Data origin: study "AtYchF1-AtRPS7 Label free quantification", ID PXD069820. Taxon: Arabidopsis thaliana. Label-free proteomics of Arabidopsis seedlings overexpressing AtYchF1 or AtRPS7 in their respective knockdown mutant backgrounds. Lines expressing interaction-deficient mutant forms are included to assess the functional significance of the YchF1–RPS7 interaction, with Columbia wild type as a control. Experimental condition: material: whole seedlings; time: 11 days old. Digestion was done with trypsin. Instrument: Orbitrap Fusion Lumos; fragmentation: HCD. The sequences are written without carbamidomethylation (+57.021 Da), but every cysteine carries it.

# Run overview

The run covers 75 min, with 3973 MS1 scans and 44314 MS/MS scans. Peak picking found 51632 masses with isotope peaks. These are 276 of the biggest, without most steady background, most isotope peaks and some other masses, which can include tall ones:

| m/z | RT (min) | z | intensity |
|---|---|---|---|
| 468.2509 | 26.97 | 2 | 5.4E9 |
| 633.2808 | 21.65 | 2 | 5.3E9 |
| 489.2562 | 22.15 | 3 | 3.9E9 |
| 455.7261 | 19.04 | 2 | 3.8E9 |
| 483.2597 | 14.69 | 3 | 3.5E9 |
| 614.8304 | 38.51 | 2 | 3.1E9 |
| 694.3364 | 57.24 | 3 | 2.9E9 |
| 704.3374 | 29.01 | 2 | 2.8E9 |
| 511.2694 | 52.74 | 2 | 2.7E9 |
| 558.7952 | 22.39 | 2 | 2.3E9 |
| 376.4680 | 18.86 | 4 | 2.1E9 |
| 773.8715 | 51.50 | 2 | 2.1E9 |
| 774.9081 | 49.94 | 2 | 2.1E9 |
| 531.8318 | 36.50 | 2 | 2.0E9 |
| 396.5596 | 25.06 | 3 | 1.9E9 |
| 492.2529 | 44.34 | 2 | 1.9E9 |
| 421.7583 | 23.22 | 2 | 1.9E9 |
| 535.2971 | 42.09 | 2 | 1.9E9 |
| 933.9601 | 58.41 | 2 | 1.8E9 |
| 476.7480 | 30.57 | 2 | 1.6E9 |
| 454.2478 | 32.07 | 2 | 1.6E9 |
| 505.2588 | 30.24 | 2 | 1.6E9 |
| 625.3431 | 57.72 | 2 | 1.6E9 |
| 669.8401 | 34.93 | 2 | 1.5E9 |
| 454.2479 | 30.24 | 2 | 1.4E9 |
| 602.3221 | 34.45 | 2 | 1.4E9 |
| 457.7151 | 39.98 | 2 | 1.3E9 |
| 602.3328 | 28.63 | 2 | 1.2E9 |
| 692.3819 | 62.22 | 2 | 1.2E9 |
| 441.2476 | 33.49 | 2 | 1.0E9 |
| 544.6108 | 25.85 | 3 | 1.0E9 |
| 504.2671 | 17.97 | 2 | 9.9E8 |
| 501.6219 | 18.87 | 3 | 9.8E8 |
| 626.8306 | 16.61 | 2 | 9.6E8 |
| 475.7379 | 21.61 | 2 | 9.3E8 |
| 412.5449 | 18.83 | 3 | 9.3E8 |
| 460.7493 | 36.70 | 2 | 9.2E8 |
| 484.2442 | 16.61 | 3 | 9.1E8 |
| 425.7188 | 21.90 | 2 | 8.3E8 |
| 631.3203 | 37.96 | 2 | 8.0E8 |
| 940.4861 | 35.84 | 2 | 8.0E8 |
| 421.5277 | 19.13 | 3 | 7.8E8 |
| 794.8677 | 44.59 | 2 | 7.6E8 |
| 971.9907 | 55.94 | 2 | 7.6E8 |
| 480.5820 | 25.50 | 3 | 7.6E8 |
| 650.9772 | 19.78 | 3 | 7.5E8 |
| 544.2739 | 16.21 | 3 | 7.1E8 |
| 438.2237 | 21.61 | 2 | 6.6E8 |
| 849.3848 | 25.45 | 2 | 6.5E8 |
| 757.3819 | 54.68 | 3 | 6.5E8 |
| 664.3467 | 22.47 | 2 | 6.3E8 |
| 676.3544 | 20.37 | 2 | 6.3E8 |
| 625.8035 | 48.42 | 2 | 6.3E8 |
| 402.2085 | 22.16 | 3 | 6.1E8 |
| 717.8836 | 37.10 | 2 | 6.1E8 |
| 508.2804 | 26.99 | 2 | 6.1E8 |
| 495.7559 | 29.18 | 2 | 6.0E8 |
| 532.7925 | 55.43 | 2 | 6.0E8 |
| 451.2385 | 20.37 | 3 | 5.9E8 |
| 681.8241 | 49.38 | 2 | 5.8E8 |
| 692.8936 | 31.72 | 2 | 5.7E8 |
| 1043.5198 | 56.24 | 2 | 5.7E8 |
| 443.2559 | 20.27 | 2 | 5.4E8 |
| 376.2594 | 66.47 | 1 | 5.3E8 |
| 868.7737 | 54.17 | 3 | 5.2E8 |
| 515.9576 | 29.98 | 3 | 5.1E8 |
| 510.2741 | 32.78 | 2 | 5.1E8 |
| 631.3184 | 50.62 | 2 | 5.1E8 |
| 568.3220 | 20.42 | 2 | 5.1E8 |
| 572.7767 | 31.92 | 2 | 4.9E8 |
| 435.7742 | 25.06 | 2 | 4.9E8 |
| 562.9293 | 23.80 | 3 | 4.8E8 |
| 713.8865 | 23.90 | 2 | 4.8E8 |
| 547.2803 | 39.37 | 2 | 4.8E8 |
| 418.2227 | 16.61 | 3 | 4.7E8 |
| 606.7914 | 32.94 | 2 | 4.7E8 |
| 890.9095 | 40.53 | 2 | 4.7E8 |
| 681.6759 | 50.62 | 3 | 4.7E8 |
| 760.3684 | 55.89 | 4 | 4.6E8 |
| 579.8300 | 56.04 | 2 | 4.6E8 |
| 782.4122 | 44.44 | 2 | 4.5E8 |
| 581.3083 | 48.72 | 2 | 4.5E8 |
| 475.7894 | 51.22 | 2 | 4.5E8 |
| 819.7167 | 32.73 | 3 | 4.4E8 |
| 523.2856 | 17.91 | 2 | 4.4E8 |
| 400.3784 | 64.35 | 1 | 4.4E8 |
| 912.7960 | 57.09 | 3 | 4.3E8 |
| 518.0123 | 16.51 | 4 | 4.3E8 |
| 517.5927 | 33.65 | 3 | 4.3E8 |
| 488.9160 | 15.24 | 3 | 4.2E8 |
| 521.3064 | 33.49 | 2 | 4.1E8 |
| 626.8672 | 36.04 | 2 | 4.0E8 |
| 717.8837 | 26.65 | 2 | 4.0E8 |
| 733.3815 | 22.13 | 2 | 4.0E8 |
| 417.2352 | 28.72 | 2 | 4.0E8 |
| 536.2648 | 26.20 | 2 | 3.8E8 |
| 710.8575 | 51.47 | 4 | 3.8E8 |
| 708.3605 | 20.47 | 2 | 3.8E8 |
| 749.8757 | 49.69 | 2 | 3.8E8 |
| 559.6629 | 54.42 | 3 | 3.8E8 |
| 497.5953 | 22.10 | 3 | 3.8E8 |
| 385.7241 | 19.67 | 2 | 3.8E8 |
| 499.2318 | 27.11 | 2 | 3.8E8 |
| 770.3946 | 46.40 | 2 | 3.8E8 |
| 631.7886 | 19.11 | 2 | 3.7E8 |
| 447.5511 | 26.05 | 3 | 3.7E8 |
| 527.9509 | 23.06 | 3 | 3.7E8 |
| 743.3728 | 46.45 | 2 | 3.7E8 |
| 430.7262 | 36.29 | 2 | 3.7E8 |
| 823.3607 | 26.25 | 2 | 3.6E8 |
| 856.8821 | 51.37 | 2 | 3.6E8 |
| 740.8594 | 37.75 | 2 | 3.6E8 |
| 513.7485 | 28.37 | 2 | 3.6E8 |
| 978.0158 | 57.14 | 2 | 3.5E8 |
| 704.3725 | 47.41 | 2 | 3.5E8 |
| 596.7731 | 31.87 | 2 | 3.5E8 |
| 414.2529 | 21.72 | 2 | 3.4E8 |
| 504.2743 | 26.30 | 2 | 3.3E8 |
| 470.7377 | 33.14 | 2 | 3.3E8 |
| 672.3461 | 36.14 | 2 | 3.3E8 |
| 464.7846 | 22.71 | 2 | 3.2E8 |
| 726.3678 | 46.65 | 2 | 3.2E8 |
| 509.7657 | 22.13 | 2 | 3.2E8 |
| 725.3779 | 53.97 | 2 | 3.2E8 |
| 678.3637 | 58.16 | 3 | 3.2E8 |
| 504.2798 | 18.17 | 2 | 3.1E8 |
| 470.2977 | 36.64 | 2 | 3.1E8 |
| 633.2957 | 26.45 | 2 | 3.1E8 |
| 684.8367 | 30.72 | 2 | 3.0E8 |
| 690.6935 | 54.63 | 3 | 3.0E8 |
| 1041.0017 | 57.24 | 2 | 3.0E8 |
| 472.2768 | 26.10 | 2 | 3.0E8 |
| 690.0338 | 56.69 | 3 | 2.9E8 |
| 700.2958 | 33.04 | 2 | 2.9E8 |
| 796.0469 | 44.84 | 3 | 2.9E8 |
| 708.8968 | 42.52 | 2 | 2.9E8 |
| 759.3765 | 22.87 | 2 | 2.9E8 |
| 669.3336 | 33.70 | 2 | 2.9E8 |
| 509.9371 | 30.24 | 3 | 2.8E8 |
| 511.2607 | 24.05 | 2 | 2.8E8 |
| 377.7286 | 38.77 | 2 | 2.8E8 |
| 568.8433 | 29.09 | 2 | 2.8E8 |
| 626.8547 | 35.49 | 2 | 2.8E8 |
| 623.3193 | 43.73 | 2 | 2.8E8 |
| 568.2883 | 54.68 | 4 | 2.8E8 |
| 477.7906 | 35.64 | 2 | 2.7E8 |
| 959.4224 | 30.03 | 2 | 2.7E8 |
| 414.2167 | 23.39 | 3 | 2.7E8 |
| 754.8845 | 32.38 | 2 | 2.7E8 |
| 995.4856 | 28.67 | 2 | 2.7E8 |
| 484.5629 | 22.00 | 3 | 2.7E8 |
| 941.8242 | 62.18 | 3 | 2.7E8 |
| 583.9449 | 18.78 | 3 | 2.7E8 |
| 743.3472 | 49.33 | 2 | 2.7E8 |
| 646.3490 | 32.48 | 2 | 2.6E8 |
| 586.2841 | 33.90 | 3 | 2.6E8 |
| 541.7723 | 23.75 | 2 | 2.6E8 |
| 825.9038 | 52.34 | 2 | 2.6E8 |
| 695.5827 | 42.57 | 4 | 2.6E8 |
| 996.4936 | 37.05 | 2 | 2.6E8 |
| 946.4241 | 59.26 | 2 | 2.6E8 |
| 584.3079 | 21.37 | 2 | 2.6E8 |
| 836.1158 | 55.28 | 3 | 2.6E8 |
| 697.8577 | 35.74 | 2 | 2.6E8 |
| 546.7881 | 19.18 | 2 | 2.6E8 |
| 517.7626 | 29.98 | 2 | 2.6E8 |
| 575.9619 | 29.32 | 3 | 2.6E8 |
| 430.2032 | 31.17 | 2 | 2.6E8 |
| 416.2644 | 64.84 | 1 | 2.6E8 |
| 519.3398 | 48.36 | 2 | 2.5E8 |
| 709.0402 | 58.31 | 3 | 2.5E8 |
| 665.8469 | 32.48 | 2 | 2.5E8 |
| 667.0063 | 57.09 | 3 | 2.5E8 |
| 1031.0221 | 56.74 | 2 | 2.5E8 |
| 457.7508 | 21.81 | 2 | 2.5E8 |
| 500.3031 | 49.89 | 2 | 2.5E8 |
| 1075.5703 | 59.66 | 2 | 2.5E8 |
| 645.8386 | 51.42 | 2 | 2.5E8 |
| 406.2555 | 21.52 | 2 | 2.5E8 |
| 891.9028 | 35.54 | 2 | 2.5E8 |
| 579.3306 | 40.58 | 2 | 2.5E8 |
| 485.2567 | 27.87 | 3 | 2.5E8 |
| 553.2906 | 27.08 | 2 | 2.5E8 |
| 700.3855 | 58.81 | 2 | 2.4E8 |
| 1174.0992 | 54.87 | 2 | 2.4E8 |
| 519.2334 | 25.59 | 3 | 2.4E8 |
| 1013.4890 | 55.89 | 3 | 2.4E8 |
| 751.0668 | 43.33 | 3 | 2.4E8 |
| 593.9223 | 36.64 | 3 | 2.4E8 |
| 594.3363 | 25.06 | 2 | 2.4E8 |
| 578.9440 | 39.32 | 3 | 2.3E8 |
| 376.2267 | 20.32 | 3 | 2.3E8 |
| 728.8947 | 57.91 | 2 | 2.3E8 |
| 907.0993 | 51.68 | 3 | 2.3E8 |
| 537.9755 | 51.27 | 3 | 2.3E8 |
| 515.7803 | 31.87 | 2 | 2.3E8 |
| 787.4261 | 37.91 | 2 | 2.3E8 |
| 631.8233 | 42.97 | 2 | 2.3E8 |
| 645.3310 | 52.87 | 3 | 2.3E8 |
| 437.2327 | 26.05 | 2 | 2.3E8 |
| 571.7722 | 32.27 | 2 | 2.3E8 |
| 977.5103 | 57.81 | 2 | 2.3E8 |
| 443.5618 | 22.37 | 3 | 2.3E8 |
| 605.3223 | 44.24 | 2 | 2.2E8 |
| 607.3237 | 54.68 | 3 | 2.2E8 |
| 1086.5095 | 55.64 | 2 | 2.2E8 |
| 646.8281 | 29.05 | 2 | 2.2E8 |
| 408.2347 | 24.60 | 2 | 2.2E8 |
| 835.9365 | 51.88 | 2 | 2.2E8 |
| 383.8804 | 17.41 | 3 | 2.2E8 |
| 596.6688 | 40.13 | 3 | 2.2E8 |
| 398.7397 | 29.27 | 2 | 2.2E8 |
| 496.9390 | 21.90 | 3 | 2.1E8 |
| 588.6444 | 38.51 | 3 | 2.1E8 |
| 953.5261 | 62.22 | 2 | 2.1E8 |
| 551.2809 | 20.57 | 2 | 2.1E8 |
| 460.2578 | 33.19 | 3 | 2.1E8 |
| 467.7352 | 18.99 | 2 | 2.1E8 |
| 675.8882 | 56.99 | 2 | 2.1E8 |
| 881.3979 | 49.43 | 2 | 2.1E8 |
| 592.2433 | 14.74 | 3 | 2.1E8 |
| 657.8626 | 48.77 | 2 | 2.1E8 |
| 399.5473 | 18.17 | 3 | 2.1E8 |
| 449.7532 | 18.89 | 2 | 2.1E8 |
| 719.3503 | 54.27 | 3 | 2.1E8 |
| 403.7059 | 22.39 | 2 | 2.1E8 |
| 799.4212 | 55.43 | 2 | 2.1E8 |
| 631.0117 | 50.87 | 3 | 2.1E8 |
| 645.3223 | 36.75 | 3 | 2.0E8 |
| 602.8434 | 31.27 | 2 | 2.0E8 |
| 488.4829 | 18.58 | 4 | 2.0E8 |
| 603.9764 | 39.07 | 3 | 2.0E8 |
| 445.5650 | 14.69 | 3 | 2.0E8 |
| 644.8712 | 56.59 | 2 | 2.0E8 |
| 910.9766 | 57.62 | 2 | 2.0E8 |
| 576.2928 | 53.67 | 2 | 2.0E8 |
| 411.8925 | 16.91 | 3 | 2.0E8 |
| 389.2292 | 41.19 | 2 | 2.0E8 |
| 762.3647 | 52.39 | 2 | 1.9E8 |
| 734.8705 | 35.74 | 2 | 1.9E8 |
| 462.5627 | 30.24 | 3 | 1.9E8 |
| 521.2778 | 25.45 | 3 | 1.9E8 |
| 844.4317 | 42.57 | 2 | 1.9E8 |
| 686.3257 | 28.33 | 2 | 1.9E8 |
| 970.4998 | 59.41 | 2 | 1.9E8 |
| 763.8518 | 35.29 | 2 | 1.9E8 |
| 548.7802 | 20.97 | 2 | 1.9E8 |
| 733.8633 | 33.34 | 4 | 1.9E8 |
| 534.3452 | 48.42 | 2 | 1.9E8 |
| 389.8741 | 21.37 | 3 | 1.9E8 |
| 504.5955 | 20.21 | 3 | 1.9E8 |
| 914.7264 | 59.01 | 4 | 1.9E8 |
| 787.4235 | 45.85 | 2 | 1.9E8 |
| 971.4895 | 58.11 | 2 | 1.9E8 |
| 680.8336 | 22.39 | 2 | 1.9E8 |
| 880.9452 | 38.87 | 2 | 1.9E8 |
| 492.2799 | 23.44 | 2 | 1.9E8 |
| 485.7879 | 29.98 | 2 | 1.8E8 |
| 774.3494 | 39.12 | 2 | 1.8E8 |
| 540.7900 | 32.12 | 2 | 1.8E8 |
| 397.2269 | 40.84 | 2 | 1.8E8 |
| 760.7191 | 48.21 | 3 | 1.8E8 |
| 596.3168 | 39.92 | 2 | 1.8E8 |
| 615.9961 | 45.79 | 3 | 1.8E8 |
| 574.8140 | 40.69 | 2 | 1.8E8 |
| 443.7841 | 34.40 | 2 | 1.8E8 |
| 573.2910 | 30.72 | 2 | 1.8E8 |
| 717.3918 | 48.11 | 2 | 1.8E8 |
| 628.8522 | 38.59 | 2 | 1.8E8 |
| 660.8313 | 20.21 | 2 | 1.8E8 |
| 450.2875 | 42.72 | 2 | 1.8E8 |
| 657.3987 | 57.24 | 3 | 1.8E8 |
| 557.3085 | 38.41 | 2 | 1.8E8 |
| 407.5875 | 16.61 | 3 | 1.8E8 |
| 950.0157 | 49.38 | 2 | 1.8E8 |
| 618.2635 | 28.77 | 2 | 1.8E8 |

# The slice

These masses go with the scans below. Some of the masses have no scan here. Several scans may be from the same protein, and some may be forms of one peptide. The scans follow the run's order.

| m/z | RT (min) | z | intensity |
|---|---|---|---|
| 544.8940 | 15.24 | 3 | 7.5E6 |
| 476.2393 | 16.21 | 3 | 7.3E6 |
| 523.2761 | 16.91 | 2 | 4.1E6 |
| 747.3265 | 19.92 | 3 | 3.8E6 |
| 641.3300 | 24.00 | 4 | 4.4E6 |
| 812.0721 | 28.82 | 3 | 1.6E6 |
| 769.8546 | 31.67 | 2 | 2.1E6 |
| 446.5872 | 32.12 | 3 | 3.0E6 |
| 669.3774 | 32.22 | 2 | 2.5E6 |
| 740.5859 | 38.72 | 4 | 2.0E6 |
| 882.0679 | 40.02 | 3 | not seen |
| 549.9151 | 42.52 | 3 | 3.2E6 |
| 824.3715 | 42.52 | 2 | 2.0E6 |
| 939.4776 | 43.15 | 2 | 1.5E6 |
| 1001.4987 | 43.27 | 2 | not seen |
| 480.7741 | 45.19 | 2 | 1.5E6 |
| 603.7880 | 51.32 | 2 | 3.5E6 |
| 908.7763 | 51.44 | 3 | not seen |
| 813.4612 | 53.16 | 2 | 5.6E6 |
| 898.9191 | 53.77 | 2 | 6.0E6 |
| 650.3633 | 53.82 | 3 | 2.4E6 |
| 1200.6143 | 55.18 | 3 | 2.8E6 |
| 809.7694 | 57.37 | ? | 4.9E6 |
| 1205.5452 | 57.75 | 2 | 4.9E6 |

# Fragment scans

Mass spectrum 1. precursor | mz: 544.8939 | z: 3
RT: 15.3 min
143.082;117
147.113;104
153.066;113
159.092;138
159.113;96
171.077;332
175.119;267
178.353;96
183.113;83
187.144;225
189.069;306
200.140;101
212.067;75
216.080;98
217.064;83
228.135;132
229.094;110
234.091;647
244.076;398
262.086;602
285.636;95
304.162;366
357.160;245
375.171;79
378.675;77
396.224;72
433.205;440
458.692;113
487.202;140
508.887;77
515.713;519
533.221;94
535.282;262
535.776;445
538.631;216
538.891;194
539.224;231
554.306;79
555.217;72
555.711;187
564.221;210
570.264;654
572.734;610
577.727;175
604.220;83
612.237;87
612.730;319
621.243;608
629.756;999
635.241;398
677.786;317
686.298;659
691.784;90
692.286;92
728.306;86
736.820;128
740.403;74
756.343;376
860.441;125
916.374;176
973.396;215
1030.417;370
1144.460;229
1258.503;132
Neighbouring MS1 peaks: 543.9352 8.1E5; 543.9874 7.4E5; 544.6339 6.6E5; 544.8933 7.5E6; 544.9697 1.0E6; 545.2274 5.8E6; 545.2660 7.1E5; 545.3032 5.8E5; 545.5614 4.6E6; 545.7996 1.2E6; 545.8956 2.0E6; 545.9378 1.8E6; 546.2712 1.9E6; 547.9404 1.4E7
Rank 1: CTINNGGCWHEER (prob. 99%)
Assigned peaks: 175.119 y1, 304.162 y2, 433.205 y3, 570.264 y4, 285.636 y4++, 756.343 y5, 378.675 y5++, 916.374 y6, 458.692 y6++, 973.396 y7, 487.202 y7++, 1030.417 y8, 515.713 y8++, 1144.460 y9, 572.734 y9++, 1258.503 y10, 629.756 y10++, 686.298 y11++, 736.820 y12++, 262.086 b2, 375.171 b3, 564.221 y9-NH3++, 621.243 y10-NH3++, 677.786 y11-NH3++, 728.306 y12-NH3++, 244.076 b2-H2O, 357.160 b3-H2O, 234.091 a2, 538.891 precursor-H2O+++, 200.140 int(IN-CO), 228.135 int(IN), 229.094 int(NN), 159.092 immonium W, 539.224 precursor-H2O+++ isotope

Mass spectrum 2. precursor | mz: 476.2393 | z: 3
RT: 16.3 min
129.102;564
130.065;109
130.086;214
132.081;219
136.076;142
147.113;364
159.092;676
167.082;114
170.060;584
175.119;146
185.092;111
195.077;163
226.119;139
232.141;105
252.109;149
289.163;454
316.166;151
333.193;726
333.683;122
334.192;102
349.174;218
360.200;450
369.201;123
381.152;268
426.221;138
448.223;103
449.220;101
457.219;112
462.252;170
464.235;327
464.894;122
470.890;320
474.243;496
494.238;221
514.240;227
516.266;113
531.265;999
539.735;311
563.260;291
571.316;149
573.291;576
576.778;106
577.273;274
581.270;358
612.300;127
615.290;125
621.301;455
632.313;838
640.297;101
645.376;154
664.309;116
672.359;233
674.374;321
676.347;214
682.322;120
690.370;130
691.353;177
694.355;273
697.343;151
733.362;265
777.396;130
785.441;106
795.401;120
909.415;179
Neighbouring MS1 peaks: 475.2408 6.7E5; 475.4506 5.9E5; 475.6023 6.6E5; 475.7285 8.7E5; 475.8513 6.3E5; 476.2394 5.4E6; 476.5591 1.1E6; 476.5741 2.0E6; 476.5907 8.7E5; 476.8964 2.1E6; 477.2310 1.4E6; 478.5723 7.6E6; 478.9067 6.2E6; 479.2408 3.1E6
Rank 1: GGHELSLTTGNAGGR (prob. 99%)
Assigned peaks: 175.119 y1, 232.141 y2, 289.163 y3, 360.200 y4, 474.243 y5, 531.265 y6, 632.313 y7, 733.362 y8, 252.109 b3, 381.152 b4, 494.238 b5, 581.270 b6, 694.355 b7, 795.401 b8, 457.219 y5-NH3, 514.240 y6-NH3, 615.290 y7-NH3, 563.260 b6-H2O, 676.347 b7-H2O, 777.396 b8-H2O

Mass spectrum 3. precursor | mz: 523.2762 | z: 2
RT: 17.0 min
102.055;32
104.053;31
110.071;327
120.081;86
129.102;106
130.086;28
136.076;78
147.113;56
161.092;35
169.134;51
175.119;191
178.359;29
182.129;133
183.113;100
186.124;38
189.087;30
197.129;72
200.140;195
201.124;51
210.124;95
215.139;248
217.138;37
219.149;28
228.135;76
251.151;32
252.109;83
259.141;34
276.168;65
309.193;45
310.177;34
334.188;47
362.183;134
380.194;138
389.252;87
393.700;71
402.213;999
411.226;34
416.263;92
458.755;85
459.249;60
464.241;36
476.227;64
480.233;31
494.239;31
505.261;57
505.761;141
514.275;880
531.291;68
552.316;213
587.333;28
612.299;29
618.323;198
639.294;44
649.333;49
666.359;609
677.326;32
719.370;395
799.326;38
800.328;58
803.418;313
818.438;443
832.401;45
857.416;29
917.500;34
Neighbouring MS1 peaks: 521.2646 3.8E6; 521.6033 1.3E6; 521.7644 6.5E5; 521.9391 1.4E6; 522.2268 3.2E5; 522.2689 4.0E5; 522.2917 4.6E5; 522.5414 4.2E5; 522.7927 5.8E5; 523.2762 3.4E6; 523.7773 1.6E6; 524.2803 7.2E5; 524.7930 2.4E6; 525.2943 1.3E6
Rank 1: EIHNYLTR (prob. 99%)
Assigned peaks: 175.119 y1, 276.168 y2, 389.252 y3, 552.316 y4, 666.359 y5, 803.418 y6, 402.213 y6++, 458.755 y7++, 380.194 b3, 494.239 b4, 259.141 y2-NH3, 649.333 y5-NH3, 393.700 y6-NH3++, 362.183 b3-H2O, 476.227 b4-H2O, 639.294 b5-H2O, 102.055 a1, 215.139 a2, 514.275 precursor-H2O++, 251.151 int(IH), 252.109 int(HN), 110.071 immonium H, 136.076 immonium Y

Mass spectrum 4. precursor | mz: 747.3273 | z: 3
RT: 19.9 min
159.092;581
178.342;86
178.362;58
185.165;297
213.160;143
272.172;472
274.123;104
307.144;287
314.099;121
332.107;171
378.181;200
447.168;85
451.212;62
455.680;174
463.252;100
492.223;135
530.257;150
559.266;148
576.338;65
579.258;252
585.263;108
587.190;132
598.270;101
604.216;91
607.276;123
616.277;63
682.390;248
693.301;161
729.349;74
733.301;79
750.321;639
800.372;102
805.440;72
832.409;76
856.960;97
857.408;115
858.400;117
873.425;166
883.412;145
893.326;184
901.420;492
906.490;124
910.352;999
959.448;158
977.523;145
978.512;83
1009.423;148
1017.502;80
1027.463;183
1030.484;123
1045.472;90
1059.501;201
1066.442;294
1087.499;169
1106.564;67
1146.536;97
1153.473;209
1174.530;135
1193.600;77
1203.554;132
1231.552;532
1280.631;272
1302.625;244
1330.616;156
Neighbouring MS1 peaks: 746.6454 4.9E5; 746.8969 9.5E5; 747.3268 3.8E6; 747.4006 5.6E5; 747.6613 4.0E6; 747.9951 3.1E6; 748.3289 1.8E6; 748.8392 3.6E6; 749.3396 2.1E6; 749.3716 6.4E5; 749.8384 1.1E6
Rank 1: LCERPSGTWSGVCGNSNACK (prob. 99%)
Assigned peaks: 307.144 y2, 378.181 y3, 492.223 y4, 579.258 y5, 693.301 y6, 750.321 y7, 910.352 y8, 455.680 y8++, 1009.423 y9, 1066.442 y10, 1153.473 y11, 274.123 b2, 559.266 b4, 800.372 b7, 901.420 b8, 451.212 b8++, 1087.499 b9, 1174.530 b10, 1231.552 b11, 616.277 b11++, 1330.616 b12, 733.301 y7-NH3, 893.326 y8-NH3, 447.168 y8-NH3++, 883.412 b8-H2O, 607.276 b11-H2O++, 873.425 a8, 1059.501 a9, 1146.536 a10, 1203.554 a11, 1302.625 a12, 159.092 immonium W

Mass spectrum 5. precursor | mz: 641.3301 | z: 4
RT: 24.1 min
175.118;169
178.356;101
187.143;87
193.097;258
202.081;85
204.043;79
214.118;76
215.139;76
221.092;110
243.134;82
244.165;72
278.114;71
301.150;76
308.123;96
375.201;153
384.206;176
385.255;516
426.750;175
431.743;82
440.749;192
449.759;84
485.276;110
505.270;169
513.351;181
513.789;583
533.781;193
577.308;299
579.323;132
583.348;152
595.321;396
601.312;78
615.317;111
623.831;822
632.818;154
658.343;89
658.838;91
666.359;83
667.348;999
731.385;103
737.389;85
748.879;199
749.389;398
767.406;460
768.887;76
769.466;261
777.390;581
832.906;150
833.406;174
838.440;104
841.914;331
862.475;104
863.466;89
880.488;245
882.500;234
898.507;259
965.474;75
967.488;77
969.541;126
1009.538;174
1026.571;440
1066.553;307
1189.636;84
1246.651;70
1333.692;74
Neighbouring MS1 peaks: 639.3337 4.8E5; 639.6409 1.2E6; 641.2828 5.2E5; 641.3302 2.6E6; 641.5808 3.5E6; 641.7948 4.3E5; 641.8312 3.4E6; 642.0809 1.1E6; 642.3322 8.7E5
Rank 1: KAHELSTIEGYSGYGAEQGAKPLR (prob. 99%)
Assigned peaks: 175.118 y1, 385.255 y3, 513.351 y4, 769.466 y7, 898.507 y8, 449.759 y8++, 969.541 y9, 485.276 y9++, 1026.571 y10, 513.789 y10++, 1189.636 y11, 595.321 y11++, 1246.651 y12, 623.831 y12++, 1333.692 y13, 667.348 y13++, 748.879 y14++, 777.390 y15++, 841.914 y16++, 579.323 b5, 666.359 b6, 767.406 b7, 384.206 b7++, 880.488 b8, 440.749 b8++, 1009.538 b9, 505.270 b9++, 1066.553 b10, 533.781 b10++, 615.317 b11++, 832.906 b16++, 658.343 y13-H2O++, 833.406 y16-NH3++, 749.389 b7-H2O, 375.201 b7-H2O++, 862.475 b8-H2O, 863.466 b8-NH3, 431.743 b8-H2O++, 187.143 int(TI-CO), 193.097 int(GY-CO), 215.139 int(TI), 221.092 int(GY), 243.134 int(EL), 278.114 int(GYG), 308.123 int(GYS)

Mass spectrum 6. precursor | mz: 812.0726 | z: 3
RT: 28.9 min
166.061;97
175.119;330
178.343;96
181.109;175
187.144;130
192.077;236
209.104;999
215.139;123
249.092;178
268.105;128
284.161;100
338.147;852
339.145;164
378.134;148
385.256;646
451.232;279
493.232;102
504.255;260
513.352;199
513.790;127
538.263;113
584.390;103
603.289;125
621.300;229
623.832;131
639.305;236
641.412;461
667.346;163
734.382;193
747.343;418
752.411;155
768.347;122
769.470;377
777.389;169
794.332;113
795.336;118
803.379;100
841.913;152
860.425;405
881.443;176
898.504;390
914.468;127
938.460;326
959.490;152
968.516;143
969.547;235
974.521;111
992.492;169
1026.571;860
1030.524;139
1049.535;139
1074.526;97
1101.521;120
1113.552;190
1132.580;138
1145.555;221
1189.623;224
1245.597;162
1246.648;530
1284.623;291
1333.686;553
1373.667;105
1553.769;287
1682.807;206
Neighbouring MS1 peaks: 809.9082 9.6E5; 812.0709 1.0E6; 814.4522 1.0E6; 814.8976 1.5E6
Compared with scan 5, this peptide measures about 128.10 Da lighter. Recurring here: that scan's y10++, y11, y12, y12++, y13, y13++, y15++ and y16++. Moved by the same mass: scan 5's b5 to 451.232 (b4 here), b6 to 538.263 (b5 here), b7 to 639.305 (b6 here), b9 to 881.443 (b8 here), b10 to 938.460 (b9 here).
Rank 1: AHELSTIEGYSGYGAEQGAKPLR (prob. 99%)
Assigned peaks: 175.119 y1, 385.256 y3, 513.352 y4, 584.390 y5, 641.412 y6, 769.470 y7, 898.504 y8, 969.547 y9, 1026.571 y10, 513.790 y10++, 1189.623 y11, 1246.648 y12, 623.832 y12++, 1333.686 y13, 667.346 y13++, 1553.769 y15, 777.389 y15++, 1682.807 y16, 841.913 y16++, 992.492 y19++, 1113.552 y21++, 209.104 b2, 338.147 b3, 451.232 b4, 538.263 b5, 639.305 b6, 881.443 b8, 938.460 b9, 1101.521 b10, 621.300 b6-H2O, 734.382 b7-H2O, 181.109 a2, 187.144 int(TI-CO), 215.139 int(TI)

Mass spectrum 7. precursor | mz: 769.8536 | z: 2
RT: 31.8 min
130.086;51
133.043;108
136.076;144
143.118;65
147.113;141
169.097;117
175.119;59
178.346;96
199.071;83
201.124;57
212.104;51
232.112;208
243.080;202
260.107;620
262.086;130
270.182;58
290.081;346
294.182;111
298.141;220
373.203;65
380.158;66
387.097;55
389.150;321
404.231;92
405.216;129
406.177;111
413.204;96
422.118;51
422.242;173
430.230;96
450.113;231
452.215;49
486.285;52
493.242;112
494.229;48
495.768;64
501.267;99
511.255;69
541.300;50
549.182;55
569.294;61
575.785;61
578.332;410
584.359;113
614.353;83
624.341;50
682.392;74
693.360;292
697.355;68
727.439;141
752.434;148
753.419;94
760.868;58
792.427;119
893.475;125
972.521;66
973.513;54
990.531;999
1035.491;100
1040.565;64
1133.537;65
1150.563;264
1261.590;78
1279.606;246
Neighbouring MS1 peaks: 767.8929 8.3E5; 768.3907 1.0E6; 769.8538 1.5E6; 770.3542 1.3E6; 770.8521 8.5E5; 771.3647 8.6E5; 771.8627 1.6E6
Rank 1: VCECPTVDGVQFK (prob. 99%)
Assigned peaks: 147.113 y1, 294.182 y2, 422.242 y3, 578.332 y5, 693.360 y6, 792.427 y7, 893.475 y8, 990.531 y9, 495.768 y9++, 1150.563 y10, 575.785 y10++, 1279.606 y11, 260.107 b2, 389.150 b3, 549.182 b4, 130.086 y1-NH3, 404.231 y3-H2O, 405.216 y3-NH3, 972.521 y9-H2O, 1133.537 y10-NH3, 1261.590 y11-H2O, 232.112 a2, 201.124 int(TV), 262.086 int(CE-CO), 290.081 int(CE), 413.204 int(PTVD), 450.113 int(CEC), 569.294 int(PTVDGV), 133.043 immonium C(cam)

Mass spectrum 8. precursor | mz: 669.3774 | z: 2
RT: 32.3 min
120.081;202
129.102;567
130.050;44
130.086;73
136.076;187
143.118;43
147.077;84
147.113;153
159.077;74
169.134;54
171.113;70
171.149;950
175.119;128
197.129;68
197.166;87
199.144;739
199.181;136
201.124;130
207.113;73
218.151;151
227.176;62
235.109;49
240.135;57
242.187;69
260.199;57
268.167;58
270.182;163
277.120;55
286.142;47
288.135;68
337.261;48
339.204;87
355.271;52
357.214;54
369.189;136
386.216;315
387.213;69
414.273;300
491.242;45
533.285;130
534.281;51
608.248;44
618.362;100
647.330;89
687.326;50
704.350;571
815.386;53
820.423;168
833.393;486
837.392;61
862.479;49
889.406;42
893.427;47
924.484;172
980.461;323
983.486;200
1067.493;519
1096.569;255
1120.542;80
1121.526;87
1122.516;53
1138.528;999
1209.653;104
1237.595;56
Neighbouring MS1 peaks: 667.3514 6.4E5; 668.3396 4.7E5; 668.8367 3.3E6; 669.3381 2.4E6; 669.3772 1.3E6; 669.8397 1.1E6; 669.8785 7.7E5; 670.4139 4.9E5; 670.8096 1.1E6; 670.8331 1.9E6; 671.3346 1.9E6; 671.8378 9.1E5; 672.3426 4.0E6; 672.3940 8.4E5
Rank 1: KLLYSDGFPVAK (prob. 99%)
Assigned peaks: 147.113 y1, 218.151 y2, 414.273 y4, 618.362 y6, 820.423 y8, 983.486 y9, 1096.569 y10, 1209.653 y11, 242.187 b2, 355.271 b3, 924.484 b8, 129.102 y1-H2O, 130.086 y1-NH3, 201.124 y2-NH3, 337.261 b3-H2O, 268.167 int(PVA), 120.081 immonium F, 136.076 immonium Y
Further peaks fit a co-eluting peptide: VVASFEGNFPNR/2 at m/z 668.84, with 175.119 y1, 199.144 b2, 270.182 b3, 357.214 b4, 386.216 y3, 533.285 y4, 647.330 y5, 704.350 y6, 833.393 y7, 980.461 y8, 1067.493 y9, 1138.528 y10, 1237.595 y11

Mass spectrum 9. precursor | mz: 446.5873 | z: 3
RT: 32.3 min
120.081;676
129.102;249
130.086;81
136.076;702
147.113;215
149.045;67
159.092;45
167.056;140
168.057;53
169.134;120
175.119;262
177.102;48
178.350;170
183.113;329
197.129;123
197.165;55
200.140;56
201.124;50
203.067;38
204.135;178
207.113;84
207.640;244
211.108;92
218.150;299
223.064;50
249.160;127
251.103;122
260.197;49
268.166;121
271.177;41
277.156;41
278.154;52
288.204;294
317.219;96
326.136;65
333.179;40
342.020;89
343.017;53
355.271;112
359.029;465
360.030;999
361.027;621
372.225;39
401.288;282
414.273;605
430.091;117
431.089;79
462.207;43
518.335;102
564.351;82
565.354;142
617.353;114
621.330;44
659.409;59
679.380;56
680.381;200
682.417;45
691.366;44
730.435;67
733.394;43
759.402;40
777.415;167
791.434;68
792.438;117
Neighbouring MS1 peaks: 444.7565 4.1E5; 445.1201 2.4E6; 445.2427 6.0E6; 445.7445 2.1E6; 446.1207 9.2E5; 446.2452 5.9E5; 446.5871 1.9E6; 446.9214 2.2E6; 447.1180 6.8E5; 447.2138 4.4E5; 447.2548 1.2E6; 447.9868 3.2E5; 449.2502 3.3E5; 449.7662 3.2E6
Same neutral mass as scan 8, at another charge and at about the same time. Shared peaks include scan 8's b3, y1, y2 and y4.
Rank 1: KLLYSDGFPVAK (prob. 99%)
Assigned peaks: 147.113 y1, 218.150 y2, 317.219 y3, 414.273 y4, 207.640 y4++, 733.394 y7, 355.271 b3, 518.335 b4, 777.415 b7, 129.102 y1-H2O, 130.086 y1-NH3, 200.140 y2-H2O, 201.124 y2-NH3, 169.134 b3-H2O++, 759.402 b7-H2O, 268.166 int(PVA), 120.081 immonium F, 136.076 immonium Y

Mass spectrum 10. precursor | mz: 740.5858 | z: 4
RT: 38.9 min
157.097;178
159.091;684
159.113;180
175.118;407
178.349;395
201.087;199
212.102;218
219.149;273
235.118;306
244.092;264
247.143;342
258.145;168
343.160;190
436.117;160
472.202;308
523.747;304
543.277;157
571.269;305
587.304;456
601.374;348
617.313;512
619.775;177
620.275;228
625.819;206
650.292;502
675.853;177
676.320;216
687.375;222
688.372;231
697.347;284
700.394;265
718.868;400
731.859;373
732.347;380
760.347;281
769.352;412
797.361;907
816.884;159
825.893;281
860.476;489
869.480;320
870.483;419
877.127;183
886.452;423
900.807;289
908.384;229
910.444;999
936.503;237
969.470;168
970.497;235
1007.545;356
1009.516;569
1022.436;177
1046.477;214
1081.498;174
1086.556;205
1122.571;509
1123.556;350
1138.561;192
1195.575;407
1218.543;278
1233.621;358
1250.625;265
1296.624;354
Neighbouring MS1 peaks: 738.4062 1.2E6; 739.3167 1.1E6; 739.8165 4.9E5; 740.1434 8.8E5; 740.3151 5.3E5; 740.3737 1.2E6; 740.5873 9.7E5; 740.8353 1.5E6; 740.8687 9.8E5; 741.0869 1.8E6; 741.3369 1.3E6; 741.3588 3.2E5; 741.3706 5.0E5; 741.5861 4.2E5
Rank 1: EAVPHPDDRVEYELWTNSNDECGVK (prob. 60%)
Assigned peaks: 908.384 y8, 1022.436 y9, 201.087 b2, 769.352 b13++, 825.893 b14++, 969.470 b16++, 760.347 b13-H2O++, 816.884 b14-H2O++, 159.091 immonium W
Further peaks fit a co-eluting peptide: SPTGEVIFGGETMR/2 at m/z 740.86, with 175.118 y1, 343.160 b4, 650.292 y6, 797.361 y7, 910.444 y8, 1009.516 y9, 1138.561 y10, 1296.624 y12

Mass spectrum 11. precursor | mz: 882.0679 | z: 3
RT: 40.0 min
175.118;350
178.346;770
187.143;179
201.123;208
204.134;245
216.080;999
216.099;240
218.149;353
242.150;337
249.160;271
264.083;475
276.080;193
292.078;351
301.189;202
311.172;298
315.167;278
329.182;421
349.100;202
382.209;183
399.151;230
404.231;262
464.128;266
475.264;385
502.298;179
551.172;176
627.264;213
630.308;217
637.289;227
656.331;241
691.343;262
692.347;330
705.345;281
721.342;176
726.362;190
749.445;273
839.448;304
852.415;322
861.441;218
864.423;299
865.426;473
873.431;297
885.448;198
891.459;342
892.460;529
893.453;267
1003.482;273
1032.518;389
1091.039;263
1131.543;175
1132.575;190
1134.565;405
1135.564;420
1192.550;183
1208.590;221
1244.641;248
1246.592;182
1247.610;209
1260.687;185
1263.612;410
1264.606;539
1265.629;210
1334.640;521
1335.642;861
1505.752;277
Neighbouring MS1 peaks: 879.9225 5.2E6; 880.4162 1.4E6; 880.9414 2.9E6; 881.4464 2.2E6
Rank 1: CMGDPDADLDNPVLKEEQDAQVGK (prob. 90%)
Assigned peaks: 204.134 y2, 502.298 y5, 1003.482 y9, 1244.641 y11, 1091.039 y20++, 292.078 b2, 349.100 b3, 464.128 b4, 264.083 a2
Further peaks fit a co-eluting peptide: VSAGLAENQSLSEAWAK/2 at m/z 880.95, with 218.149 y2, 315.167 b4, 404.231 y3, 475.264 y4, 691.343 y6, 891.459 y8

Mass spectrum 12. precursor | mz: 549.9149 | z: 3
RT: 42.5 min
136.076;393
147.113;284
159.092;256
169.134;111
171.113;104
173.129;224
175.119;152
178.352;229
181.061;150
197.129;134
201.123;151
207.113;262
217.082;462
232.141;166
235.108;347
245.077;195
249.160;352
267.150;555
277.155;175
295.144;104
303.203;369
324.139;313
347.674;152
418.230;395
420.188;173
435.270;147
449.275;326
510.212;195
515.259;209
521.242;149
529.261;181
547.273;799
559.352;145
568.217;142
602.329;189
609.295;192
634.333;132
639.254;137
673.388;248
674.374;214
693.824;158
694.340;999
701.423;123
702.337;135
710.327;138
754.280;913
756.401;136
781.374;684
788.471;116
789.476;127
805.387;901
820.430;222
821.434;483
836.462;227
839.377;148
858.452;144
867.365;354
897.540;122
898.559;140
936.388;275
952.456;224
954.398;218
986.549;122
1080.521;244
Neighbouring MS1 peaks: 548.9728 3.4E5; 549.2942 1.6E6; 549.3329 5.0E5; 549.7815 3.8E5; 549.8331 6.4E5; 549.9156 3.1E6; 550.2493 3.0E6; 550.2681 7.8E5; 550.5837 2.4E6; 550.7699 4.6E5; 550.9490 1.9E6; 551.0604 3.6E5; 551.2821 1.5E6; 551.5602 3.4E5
Rank 1: DEWHADLSFEDGVK (prob. 99%)
Assigned peaks: 147.113 y1, 303.203 y3, 418.230 y4, 547.273 y5, 694.340 y6, 347.674 y6++, 781.374 y7, 1080.521 y10, 609.295 y11++, 702.337 y12++, 245.077 b2, 568.217 b4, 639.254 b5, 754.280 b6, 867.365 b7, 954.398 b8, 529.261 y5-H2O, 693.824 y12-NH3++, 936.388 b8-H2O, 217.082 a2, 173.129 int(LS-CO), 201.123 int(LS), 207.113 int(SF-CO), 235.108 int(SF), 510.212 int(WHAD), 159.092 immonium W

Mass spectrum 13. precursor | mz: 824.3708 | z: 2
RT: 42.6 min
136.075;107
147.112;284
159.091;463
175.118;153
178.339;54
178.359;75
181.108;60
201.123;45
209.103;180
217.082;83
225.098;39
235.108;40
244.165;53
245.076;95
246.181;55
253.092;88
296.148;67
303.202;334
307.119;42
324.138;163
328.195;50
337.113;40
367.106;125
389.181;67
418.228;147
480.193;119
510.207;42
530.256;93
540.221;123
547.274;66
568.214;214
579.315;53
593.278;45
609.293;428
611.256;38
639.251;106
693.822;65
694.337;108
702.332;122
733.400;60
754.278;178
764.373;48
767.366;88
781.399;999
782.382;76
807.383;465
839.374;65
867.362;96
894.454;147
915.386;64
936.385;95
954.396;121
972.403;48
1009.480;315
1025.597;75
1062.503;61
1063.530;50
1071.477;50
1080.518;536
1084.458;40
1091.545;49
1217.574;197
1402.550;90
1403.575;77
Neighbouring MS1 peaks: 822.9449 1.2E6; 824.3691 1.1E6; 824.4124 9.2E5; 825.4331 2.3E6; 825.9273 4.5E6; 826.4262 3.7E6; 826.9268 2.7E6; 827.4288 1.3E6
The same neutral mass as scan 12, at another charge and at about the same time. Shared peaks include scan 12's y1, y3, y4, y5, y6, y10, y11++ and y12++.
Rank 1: DEWHADLSFEDGVK (prob. 99%)
Assigned peaks: 147.112 y1, 246.181 y2, 303.202 y3, 418.228 y4, 547.274 y5, 694.337 y6, 894.454 y8, 1009.480 y9, 1080.518 y10, 1217.574 y11, 609.293 y11++, 702.332 y12++, 245.076 b2, 568.214 b4, 639.251 b5, 754.278 b6, 867.362 b7, 954.396 b8, 1402.550 b12, 1062.503 y10-H2O, 693.822 y12-NH3++, 936.385 b8-H2O, 217.082 a2, 540.221 a4, 611.256 a5, 181.108 int(HA-CO), 201.123 int(LS), 209.103 int(HA), 235.108 int(SF), 510.207 int(WHAD), 159.091 immonium W

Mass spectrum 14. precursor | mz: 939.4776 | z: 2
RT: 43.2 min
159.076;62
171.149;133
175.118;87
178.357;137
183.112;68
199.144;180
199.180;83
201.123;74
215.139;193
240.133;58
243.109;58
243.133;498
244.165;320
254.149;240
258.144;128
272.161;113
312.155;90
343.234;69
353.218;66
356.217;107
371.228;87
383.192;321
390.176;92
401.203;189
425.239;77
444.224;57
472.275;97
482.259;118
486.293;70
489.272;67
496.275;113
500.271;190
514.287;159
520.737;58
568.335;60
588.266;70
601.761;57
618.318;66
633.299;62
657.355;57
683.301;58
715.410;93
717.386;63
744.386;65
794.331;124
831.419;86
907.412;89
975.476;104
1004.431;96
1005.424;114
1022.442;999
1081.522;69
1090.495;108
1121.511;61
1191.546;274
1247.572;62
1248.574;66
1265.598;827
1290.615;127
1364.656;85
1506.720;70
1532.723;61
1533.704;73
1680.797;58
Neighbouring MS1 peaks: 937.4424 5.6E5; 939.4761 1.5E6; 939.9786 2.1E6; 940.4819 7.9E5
Rank 1: LELSAVPSSYSSGQLDPK (prob. 99%)
Assigned peaks: 244.165 y2, 472.275 y4, 657.355 y6, 744.386 y7, 831.419 y8, 1081.522 y10, 1265.598 y12, 633.299 y12++, 1364.656 y13, 243.133 b2, 356.217 b3, 514.287 b5, 1248.574 y12-NH3, 425.239 b4-H2O, 496.275 b5-H2O, 215.139 a2, 486.293 a5, 240.133 int(SAV-H2O), 254.149 int(LSA-H2O), 258.144 int(SAV), 272.161 int(LSA), 371.228 int(LSAV), 401.203 int(ELSA)
Further peaks fit a co-eluting peptide: VVFGGQVTDEEVESLNR/2 at m/z 939.47, with 175.118 y1, 199.144 b2, 618.318 y5, 717.386 y6, 975.476 y8, 1090.495 y9, 1191.546 y10, 1290.615 y11, 1532.723 y14

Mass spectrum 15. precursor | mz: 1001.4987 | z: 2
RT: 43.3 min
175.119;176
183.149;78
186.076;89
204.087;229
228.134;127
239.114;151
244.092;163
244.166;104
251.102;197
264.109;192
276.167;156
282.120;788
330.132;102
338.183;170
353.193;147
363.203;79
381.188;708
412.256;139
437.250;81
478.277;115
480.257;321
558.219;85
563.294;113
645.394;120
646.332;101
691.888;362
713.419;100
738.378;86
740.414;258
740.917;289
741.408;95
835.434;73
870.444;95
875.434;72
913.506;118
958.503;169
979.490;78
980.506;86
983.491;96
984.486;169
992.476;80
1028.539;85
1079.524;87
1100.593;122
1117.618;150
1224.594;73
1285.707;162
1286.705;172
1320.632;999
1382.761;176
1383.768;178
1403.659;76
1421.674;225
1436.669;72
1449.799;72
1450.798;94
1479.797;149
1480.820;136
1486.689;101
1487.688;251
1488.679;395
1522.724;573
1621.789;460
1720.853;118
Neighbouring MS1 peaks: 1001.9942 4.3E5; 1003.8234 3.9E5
Rank 1: [Carbamyl]-THVVTTPGSGFGPGGEGFVR (prob. 35%)
Assigned peaks: 175.119 y1, 478.277 y4, 875.434 y9, 1079.524 y11, 1320.632 y14, 1421.674 y15, 1522.724 y16, 1621.789 y17, 1720.853 y18, 282.120 b2, 381.188 b3, 480.257 b4, 646.332 y6-H2O, 1403.659 y15-H2O, 264.109 b2-H2O, 563.294 b5-H2O, 353.193 a3, 992.476 precursor-H2O++, 244.092 int(GGE), 437.250 int(HVVT)

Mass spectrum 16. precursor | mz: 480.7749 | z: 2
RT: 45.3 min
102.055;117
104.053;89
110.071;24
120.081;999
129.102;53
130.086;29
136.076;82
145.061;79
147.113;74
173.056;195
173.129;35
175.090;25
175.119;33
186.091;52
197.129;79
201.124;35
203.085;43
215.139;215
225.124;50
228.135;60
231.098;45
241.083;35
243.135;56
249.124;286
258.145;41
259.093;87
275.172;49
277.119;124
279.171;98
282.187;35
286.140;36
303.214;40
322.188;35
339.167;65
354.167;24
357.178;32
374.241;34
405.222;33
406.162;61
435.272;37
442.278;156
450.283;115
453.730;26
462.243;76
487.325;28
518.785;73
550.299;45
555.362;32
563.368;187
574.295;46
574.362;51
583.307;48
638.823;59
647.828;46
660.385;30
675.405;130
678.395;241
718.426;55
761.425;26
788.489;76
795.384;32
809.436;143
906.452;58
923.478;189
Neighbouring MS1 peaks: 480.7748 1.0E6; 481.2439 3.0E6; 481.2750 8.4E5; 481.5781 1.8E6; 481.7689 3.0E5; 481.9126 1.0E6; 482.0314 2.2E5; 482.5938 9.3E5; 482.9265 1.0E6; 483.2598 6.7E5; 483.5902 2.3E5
Rank 1: unidentified
Seems to contain ions of: FEELNMDLFRK/3 at m/z 481.24, with 147.113 y1, 277.119 b2, 303.214 y2, 406.162 b3, 450.283 y3, 563.368 y4, 678.395 y5, 809.436 y6, 923.478 y7

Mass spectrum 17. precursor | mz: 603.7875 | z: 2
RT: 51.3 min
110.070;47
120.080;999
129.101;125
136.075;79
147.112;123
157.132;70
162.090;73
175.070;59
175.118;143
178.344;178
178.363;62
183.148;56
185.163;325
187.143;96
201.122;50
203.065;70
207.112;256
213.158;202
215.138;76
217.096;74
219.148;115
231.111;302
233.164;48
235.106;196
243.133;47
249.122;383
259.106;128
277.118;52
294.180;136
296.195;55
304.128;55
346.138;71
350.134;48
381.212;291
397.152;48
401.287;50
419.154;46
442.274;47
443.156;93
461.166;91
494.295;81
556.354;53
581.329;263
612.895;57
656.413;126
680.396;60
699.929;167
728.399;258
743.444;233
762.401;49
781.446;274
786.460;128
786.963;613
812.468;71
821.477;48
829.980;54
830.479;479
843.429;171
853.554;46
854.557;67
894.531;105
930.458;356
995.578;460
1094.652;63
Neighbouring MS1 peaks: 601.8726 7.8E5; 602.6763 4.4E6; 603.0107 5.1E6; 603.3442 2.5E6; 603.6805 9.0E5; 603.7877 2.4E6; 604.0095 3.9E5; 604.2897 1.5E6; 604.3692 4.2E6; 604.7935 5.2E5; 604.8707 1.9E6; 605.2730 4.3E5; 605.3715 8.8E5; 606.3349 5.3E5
Rank 1: EFSDFSISFK (prob. 99%)
Assigned peaks: 147.112 y1, 294.180 y2, 381.212 y3, 494.295 y4, 581.329 y5, 728.399 y6, 843.429 y7, 930.458 y8, 277.118 b2, 129.101 y1-H2O, 259.106 b2-H2O, 346.138 b3-H2O, 461.166 b4-H2O, 249.122 a2, 350.134 int(FSD), 120.080 immonium F
Further peaks fit a co-eluting peptide: IVTITSFSVIK/2 at m/z 604.37, with 213.158 b2, 680.396 y6, 781.446 y7, 894.531 y8, 995.578 y9

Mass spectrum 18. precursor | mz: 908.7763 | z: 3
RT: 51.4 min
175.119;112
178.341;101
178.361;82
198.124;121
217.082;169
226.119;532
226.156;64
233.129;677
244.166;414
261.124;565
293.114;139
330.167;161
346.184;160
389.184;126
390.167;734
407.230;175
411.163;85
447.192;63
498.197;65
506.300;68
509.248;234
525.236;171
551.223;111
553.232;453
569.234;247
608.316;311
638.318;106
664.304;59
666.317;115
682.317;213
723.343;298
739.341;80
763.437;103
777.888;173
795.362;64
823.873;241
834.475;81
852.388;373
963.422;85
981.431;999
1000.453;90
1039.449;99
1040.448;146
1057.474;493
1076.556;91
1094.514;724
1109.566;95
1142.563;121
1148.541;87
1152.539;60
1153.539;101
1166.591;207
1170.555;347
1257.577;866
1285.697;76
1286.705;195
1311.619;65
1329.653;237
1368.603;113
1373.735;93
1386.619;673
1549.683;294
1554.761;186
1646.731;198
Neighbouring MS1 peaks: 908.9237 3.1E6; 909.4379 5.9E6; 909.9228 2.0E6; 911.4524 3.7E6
Rank 1: GTHDSAIGNFGIPQYGGSMAGTVVYPK (prob. 99%)
Assigned peaks: 244.166 y2, 407.230 y3, 506.300 y4, 763.437 y7, 834.475 y8, 1109.566 y11, 1166.591 y12, 1329.653 y13, 1554.761 y15, 777.888 y15++, 411.163 b4, 498.197 b5, 569.234 b6, 682.317 b7, 739.341 b8, 1000.453 b10, 1057.474 b11, 1170.555 b12, 226.156 y2-H2O, 551.223 b6-H2O, 664.304 b7-H2O, 1040.448 b11-NH3, 1152.539 b12-H2O, 1153.539 b12-NH3, 1142.563 a12, 389.184 int(PQY)
Further peaks fit a co-eluting peptide: GIPYEYIEEDVYGNR/2 at m/z 908.93, with 175.119 y1, 346.184 y3, 509.248 y4, 608.316 y5, 723.343 y6, 852.388 y7, 981.431 y8, 1094.514 b9, 1257.577 y10, 1386.619 y11, 1549.683 y12, 1646.731 y13

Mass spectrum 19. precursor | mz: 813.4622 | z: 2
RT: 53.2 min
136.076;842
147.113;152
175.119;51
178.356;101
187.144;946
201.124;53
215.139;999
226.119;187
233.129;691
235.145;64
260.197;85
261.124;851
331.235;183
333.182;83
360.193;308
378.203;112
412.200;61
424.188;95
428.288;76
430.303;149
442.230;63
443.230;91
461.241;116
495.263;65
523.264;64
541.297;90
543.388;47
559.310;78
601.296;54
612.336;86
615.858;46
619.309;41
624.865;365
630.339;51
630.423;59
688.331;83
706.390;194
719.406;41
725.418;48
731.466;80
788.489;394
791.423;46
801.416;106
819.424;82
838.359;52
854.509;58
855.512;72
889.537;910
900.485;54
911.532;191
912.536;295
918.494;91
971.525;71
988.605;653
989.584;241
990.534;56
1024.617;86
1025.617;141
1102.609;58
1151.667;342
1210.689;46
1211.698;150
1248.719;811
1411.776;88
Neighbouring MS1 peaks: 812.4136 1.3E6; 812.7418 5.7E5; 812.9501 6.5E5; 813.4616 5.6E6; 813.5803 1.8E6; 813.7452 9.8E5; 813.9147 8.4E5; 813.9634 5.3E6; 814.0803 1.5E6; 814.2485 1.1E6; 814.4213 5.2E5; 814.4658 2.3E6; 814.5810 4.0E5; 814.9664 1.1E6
Rank 1: TLYPYVTGTSIVAIK (prob. 99%)
Assigned peaks: 147.113 y1, 260.197 y2, 331.235 y3, 430.303 y4, 543.388 y5, 630.423 y6, 731.466 y7, 788.489 y8, 889.537 y9, 988.605 y10, 1151.667 y11, 1248.719 y12, 624.865 y12++, 1411.776 y13, 706.390 y13++, 215.139 b2, 378.203 b3, 615.858 y12-H2O++, 360.193 b3-H2O, 187.144 a2, 201.124 int(VT), 233.129 int(YP-CO), 261.124 int(YP), 424.188 int(YPY), 461.241 int(PYVT), 619.309 int(PYVTGT), 136.076 immonium Y

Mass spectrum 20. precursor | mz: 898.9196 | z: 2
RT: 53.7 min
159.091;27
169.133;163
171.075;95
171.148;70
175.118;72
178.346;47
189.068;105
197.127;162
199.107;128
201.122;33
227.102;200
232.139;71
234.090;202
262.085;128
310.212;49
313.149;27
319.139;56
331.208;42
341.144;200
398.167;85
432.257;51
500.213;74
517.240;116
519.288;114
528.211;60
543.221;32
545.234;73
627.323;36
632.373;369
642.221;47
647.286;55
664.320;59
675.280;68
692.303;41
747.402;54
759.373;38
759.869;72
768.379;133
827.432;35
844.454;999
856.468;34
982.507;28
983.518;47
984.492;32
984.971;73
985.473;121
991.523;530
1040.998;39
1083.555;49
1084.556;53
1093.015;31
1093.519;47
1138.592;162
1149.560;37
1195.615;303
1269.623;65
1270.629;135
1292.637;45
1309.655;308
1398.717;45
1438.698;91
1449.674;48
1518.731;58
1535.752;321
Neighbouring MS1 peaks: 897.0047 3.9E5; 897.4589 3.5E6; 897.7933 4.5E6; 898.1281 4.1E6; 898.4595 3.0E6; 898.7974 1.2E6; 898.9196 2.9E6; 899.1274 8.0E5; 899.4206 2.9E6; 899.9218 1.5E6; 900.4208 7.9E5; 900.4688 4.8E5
Rank 1: CTPENGFFPDLSTVGR (prob. 99%)
Assigned peaks: 175.118 y1, 232.139 y2, 331.208 y3, 432.257 y4, 519.288 y5, 632.373 y6, 747.402 y7, 844.454 y8, 991.523 y9, 1138.592 y10, 1195.615 y11, 1309.655 y12, 1438.698 y13, 1535.752 y14, 768.379 y14++, 262.085 b2, 827.432 y8-NH3, 1292.637 y12-NH3, 1518.731 y14-NH3, 759.373 y14-H2O++, 759.869 y14-NH3++, 642.221 b6-NH3, 234.090 a2, 199.107 int(TP), 201.122 int(LS), 227.102 int(PE), 319.139 int(NGF), 341.144 int(PEN), 398.167 int(PENG), 545.234 int(PENGF), 692.303 int(PENGFF)

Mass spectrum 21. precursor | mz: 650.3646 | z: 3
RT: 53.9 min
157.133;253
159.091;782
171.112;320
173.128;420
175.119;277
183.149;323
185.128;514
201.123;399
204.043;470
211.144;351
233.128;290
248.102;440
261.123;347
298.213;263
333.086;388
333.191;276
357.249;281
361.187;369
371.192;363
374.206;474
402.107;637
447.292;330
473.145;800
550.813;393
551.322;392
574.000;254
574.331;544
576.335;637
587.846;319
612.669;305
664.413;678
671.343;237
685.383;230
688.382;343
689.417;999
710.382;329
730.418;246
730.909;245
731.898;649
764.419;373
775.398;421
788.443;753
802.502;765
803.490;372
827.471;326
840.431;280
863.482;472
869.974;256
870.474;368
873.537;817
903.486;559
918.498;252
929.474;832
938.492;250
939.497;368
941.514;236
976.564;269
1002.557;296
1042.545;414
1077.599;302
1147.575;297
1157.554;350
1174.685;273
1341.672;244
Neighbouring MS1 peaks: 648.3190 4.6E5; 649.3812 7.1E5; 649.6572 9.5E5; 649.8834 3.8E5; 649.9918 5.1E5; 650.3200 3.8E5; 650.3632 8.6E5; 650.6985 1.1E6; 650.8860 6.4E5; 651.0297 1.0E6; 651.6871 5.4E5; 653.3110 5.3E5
Rank 1: LPYLSSGGPGFALLETAKK (prob. 99%)
Assigned peaks: 447.292 y4, 576.335 y5, 689.417 y6, 802.502 y7, 873.537 y8, 1174.685 y11, 587.846 y11++, 688.382 y14++, 731.898 y15++, 788.443 y16++, 869.974 y17++, 918.498 y18++, 612.669 y18+++, 211.144 b2, 374.206 b3, 574.331 b5, 775.398 b8, 929.474 b10, 1147.575 b12, 183.149 a2, 298.213 int(ALL), 870.474 y17++ isotope

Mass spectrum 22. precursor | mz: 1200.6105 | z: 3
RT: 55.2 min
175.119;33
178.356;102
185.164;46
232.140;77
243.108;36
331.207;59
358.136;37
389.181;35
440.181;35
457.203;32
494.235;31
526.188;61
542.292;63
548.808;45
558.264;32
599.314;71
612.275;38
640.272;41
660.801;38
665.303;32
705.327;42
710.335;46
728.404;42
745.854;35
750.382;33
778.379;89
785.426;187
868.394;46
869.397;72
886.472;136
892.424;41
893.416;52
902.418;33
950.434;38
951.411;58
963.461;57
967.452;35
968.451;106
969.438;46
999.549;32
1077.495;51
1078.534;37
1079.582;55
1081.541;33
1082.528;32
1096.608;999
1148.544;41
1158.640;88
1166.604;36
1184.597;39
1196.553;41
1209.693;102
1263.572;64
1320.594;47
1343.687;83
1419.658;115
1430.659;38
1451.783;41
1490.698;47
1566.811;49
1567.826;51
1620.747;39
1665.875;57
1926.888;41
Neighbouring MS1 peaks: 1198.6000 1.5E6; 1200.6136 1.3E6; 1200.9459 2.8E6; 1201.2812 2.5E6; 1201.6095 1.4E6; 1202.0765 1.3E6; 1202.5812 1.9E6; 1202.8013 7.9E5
Rank 1: HAGDLGNINANADGVAETTIVDNQIPLTGPNSVVGR (prob. 99%)
Assigned peaks: 175.119 y1, 232.140 y2, 331.207 y3, 728.404 y7, 785.426 y8, 886.472 y9, 999.549 y10, 1096.608 y11, 548.808 y11++, 1209.693 y12, 1451.783 y14, 1566.811 y15, 1665.875 y16, 494.235 b5, 665.303 b7, 778.379 b8, 892.424 b9, 963.461 b10, 1077.495 b11, 1148.544 b12, 1263.572 b13, 1320.594 b14, 660.801 b14++, 1419.658 b15, 710.335 b15++, 1490.698 b16, 745.854 b16++, 1079.582 y11-NH3, 902.418 b19-H2O++, 243.108 int(NQ), 358.136 int(DNQ), 457.203 int(VDNQ), 1567.826 y15 isotope

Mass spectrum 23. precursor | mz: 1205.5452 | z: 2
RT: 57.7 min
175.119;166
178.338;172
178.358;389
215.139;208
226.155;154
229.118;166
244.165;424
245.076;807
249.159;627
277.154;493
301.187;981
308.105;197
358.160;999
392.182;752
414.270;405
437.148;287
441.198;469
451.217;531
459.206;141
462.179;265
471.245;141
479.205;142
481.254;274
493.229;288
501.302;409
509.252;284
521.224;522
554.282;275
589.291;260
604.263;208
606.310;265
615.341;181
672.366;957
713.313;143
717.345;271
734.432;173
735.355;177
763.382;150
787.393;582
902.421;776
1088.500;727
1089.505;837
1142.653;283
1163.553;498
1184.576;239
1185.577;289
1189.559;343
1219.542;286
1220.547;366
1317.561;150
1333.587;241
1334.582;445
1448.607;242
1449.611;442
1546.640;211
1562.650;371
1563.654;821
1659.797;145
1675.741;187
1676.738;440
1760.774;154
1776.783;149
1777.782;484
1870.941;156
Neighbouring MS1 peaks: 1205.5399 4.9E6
Rank 1: YLDELTLNDNMWDDGNSLGPK (prob. 99%)
Assigned peaks: 244.165 y2, 301.187 y3, 414.270 y4, 501.302 y5, 615.341 y6, 672.366 y7, 787.393 y8, 902.421 y9, 1088.500 y10, 1219.542 y11, 1333.587 y12, 1448.607 y13, 1562.650 y14, 1675.741 y15, 1776.783 y16, 277.154 b2, 392.182 b3, 521.224 b4, 735.355 b6, 226.155 y2-H2O, 717.345 b6-H2O, 249.159 a2, 493.229 a4, 215.139 int(LT), 229.118 int(LD), 245.076 int(DE), 358.160 int(LDE), 459.206 int(DELT), 471.245 int(LDEL), 1089.505 y10 isotope, 1220.547 y11 isotope

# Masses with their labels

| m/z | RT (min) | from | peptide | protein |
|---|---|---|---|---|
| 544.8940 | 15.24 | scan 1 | CTINNGGCWHEER | VSR3 (or a close relative) |
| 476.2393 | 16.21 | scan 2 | GGHELSLTTGNAGGR | CSD2 |
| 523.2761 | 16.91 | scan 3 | EIHNYLTR | PBG1 |
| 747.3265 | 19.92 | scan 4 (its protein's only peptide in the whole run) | LCERPSGTWSGVCGNSNACK | PDF1.1 (rests on one peptide) |
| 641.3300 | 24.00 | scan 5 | KAHELSTIEGYSGYGAEQGAKPLR | DAP |
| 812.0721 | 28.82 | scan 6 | AHELSTIEGYSGYGAEQGAKPLR | DAP |
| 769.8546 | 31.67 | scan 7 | VCECPTVDGVQFK | VSR3 |
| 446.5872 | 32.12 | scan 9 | KLLYSDGFPVAK | DAP |
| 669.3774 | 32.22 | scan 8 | KLLYSDGFPVAK | DAP |
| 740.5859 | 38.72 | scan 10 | EAVPHPDDRVEYELWTNSNDECGVK (uncertain) | VSR3 (or a close relative), if the peptide is right |
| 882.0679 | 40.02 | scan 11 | CMGDPDADLDNPVLKEEQDAQVGK | VSR3 (or a close relative) |
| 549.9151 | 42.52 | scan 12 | DEWHADLSFEDGVK | PBG1 |
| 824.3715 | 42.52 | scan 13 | DEWHADLSFEDGVK | PBG1 |
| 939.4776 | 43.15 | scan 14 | LELSAVPSSYSSGQLDPK | glucose-6-phosphate 1-epimerase (A0A178UC08) |
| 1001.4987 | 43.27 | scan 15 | [Carbamyl]-THVVTTPGSGFGPGGEGFVR (only a guess) | DAP, if the peptide is right |
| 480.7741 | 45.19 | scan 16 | no label | - |
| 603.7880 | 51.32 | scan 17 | EFSDFSISFK | VSR3 (or a close relative) |
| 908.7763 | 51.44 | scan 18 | GTHDSAIGNFGIPQYGGSMAGTVVYPK | VSR3 (or a close relative) |
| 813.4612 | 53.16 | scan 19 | TLYPYVTGTSIVAIK | PBG1 |
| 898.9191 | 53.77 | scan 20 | CTPENGFFPDLSTVGR | DAP |
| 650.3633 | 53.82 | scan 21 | LPYLSSGGPGFALLETAKK | hypothetical protein (A0A178W824) |
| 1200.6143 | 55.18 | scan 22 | HAGDLGNINANADGVAETTIVDNQIPLTGPNSVVGR | CSD2 |
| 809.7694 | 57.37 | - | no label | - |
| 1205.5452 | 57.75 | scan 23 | YLDELTLNDNMWDDGNSLGPK | PBG1 |

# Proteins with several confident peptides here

- Scans 1, 7, 11, 17 and 18: 5 peptides of Vacuolar-sorting receptor 3 (VSR3, O80977). These scans cover residues 43-69, 77-86, 342-365, 446-458 and 473-485 of its 628 residues. 4 of the peptides could also come from a close relative. Scan 10 may belong here too.
- Scans 2 and 22: 2 peptides of Superoxide dismutase [Cu-Zn] 2, chloroplastic (CSD2, O78310). These scans cover residues 142-177 and 191-205 of its 216 residues.
- Scans 3, 12, 13, 19 and 23: 4 peptides of Proteasome subunit beta type-4 (PBG1, Q7DLR9). These scans cover residues 24-38, 89-117 and 175-188 of its 246 residues.
- Scans 5, 6, 8, 9 and 20: 4 peptides of LL-diaminopimelate aminotransferase, chloroplastic (DAP, Q93ZN9). These scans cover residues 116-139, 218-233 and 322-333 of its 461 residues. Scan 15 may belong here too.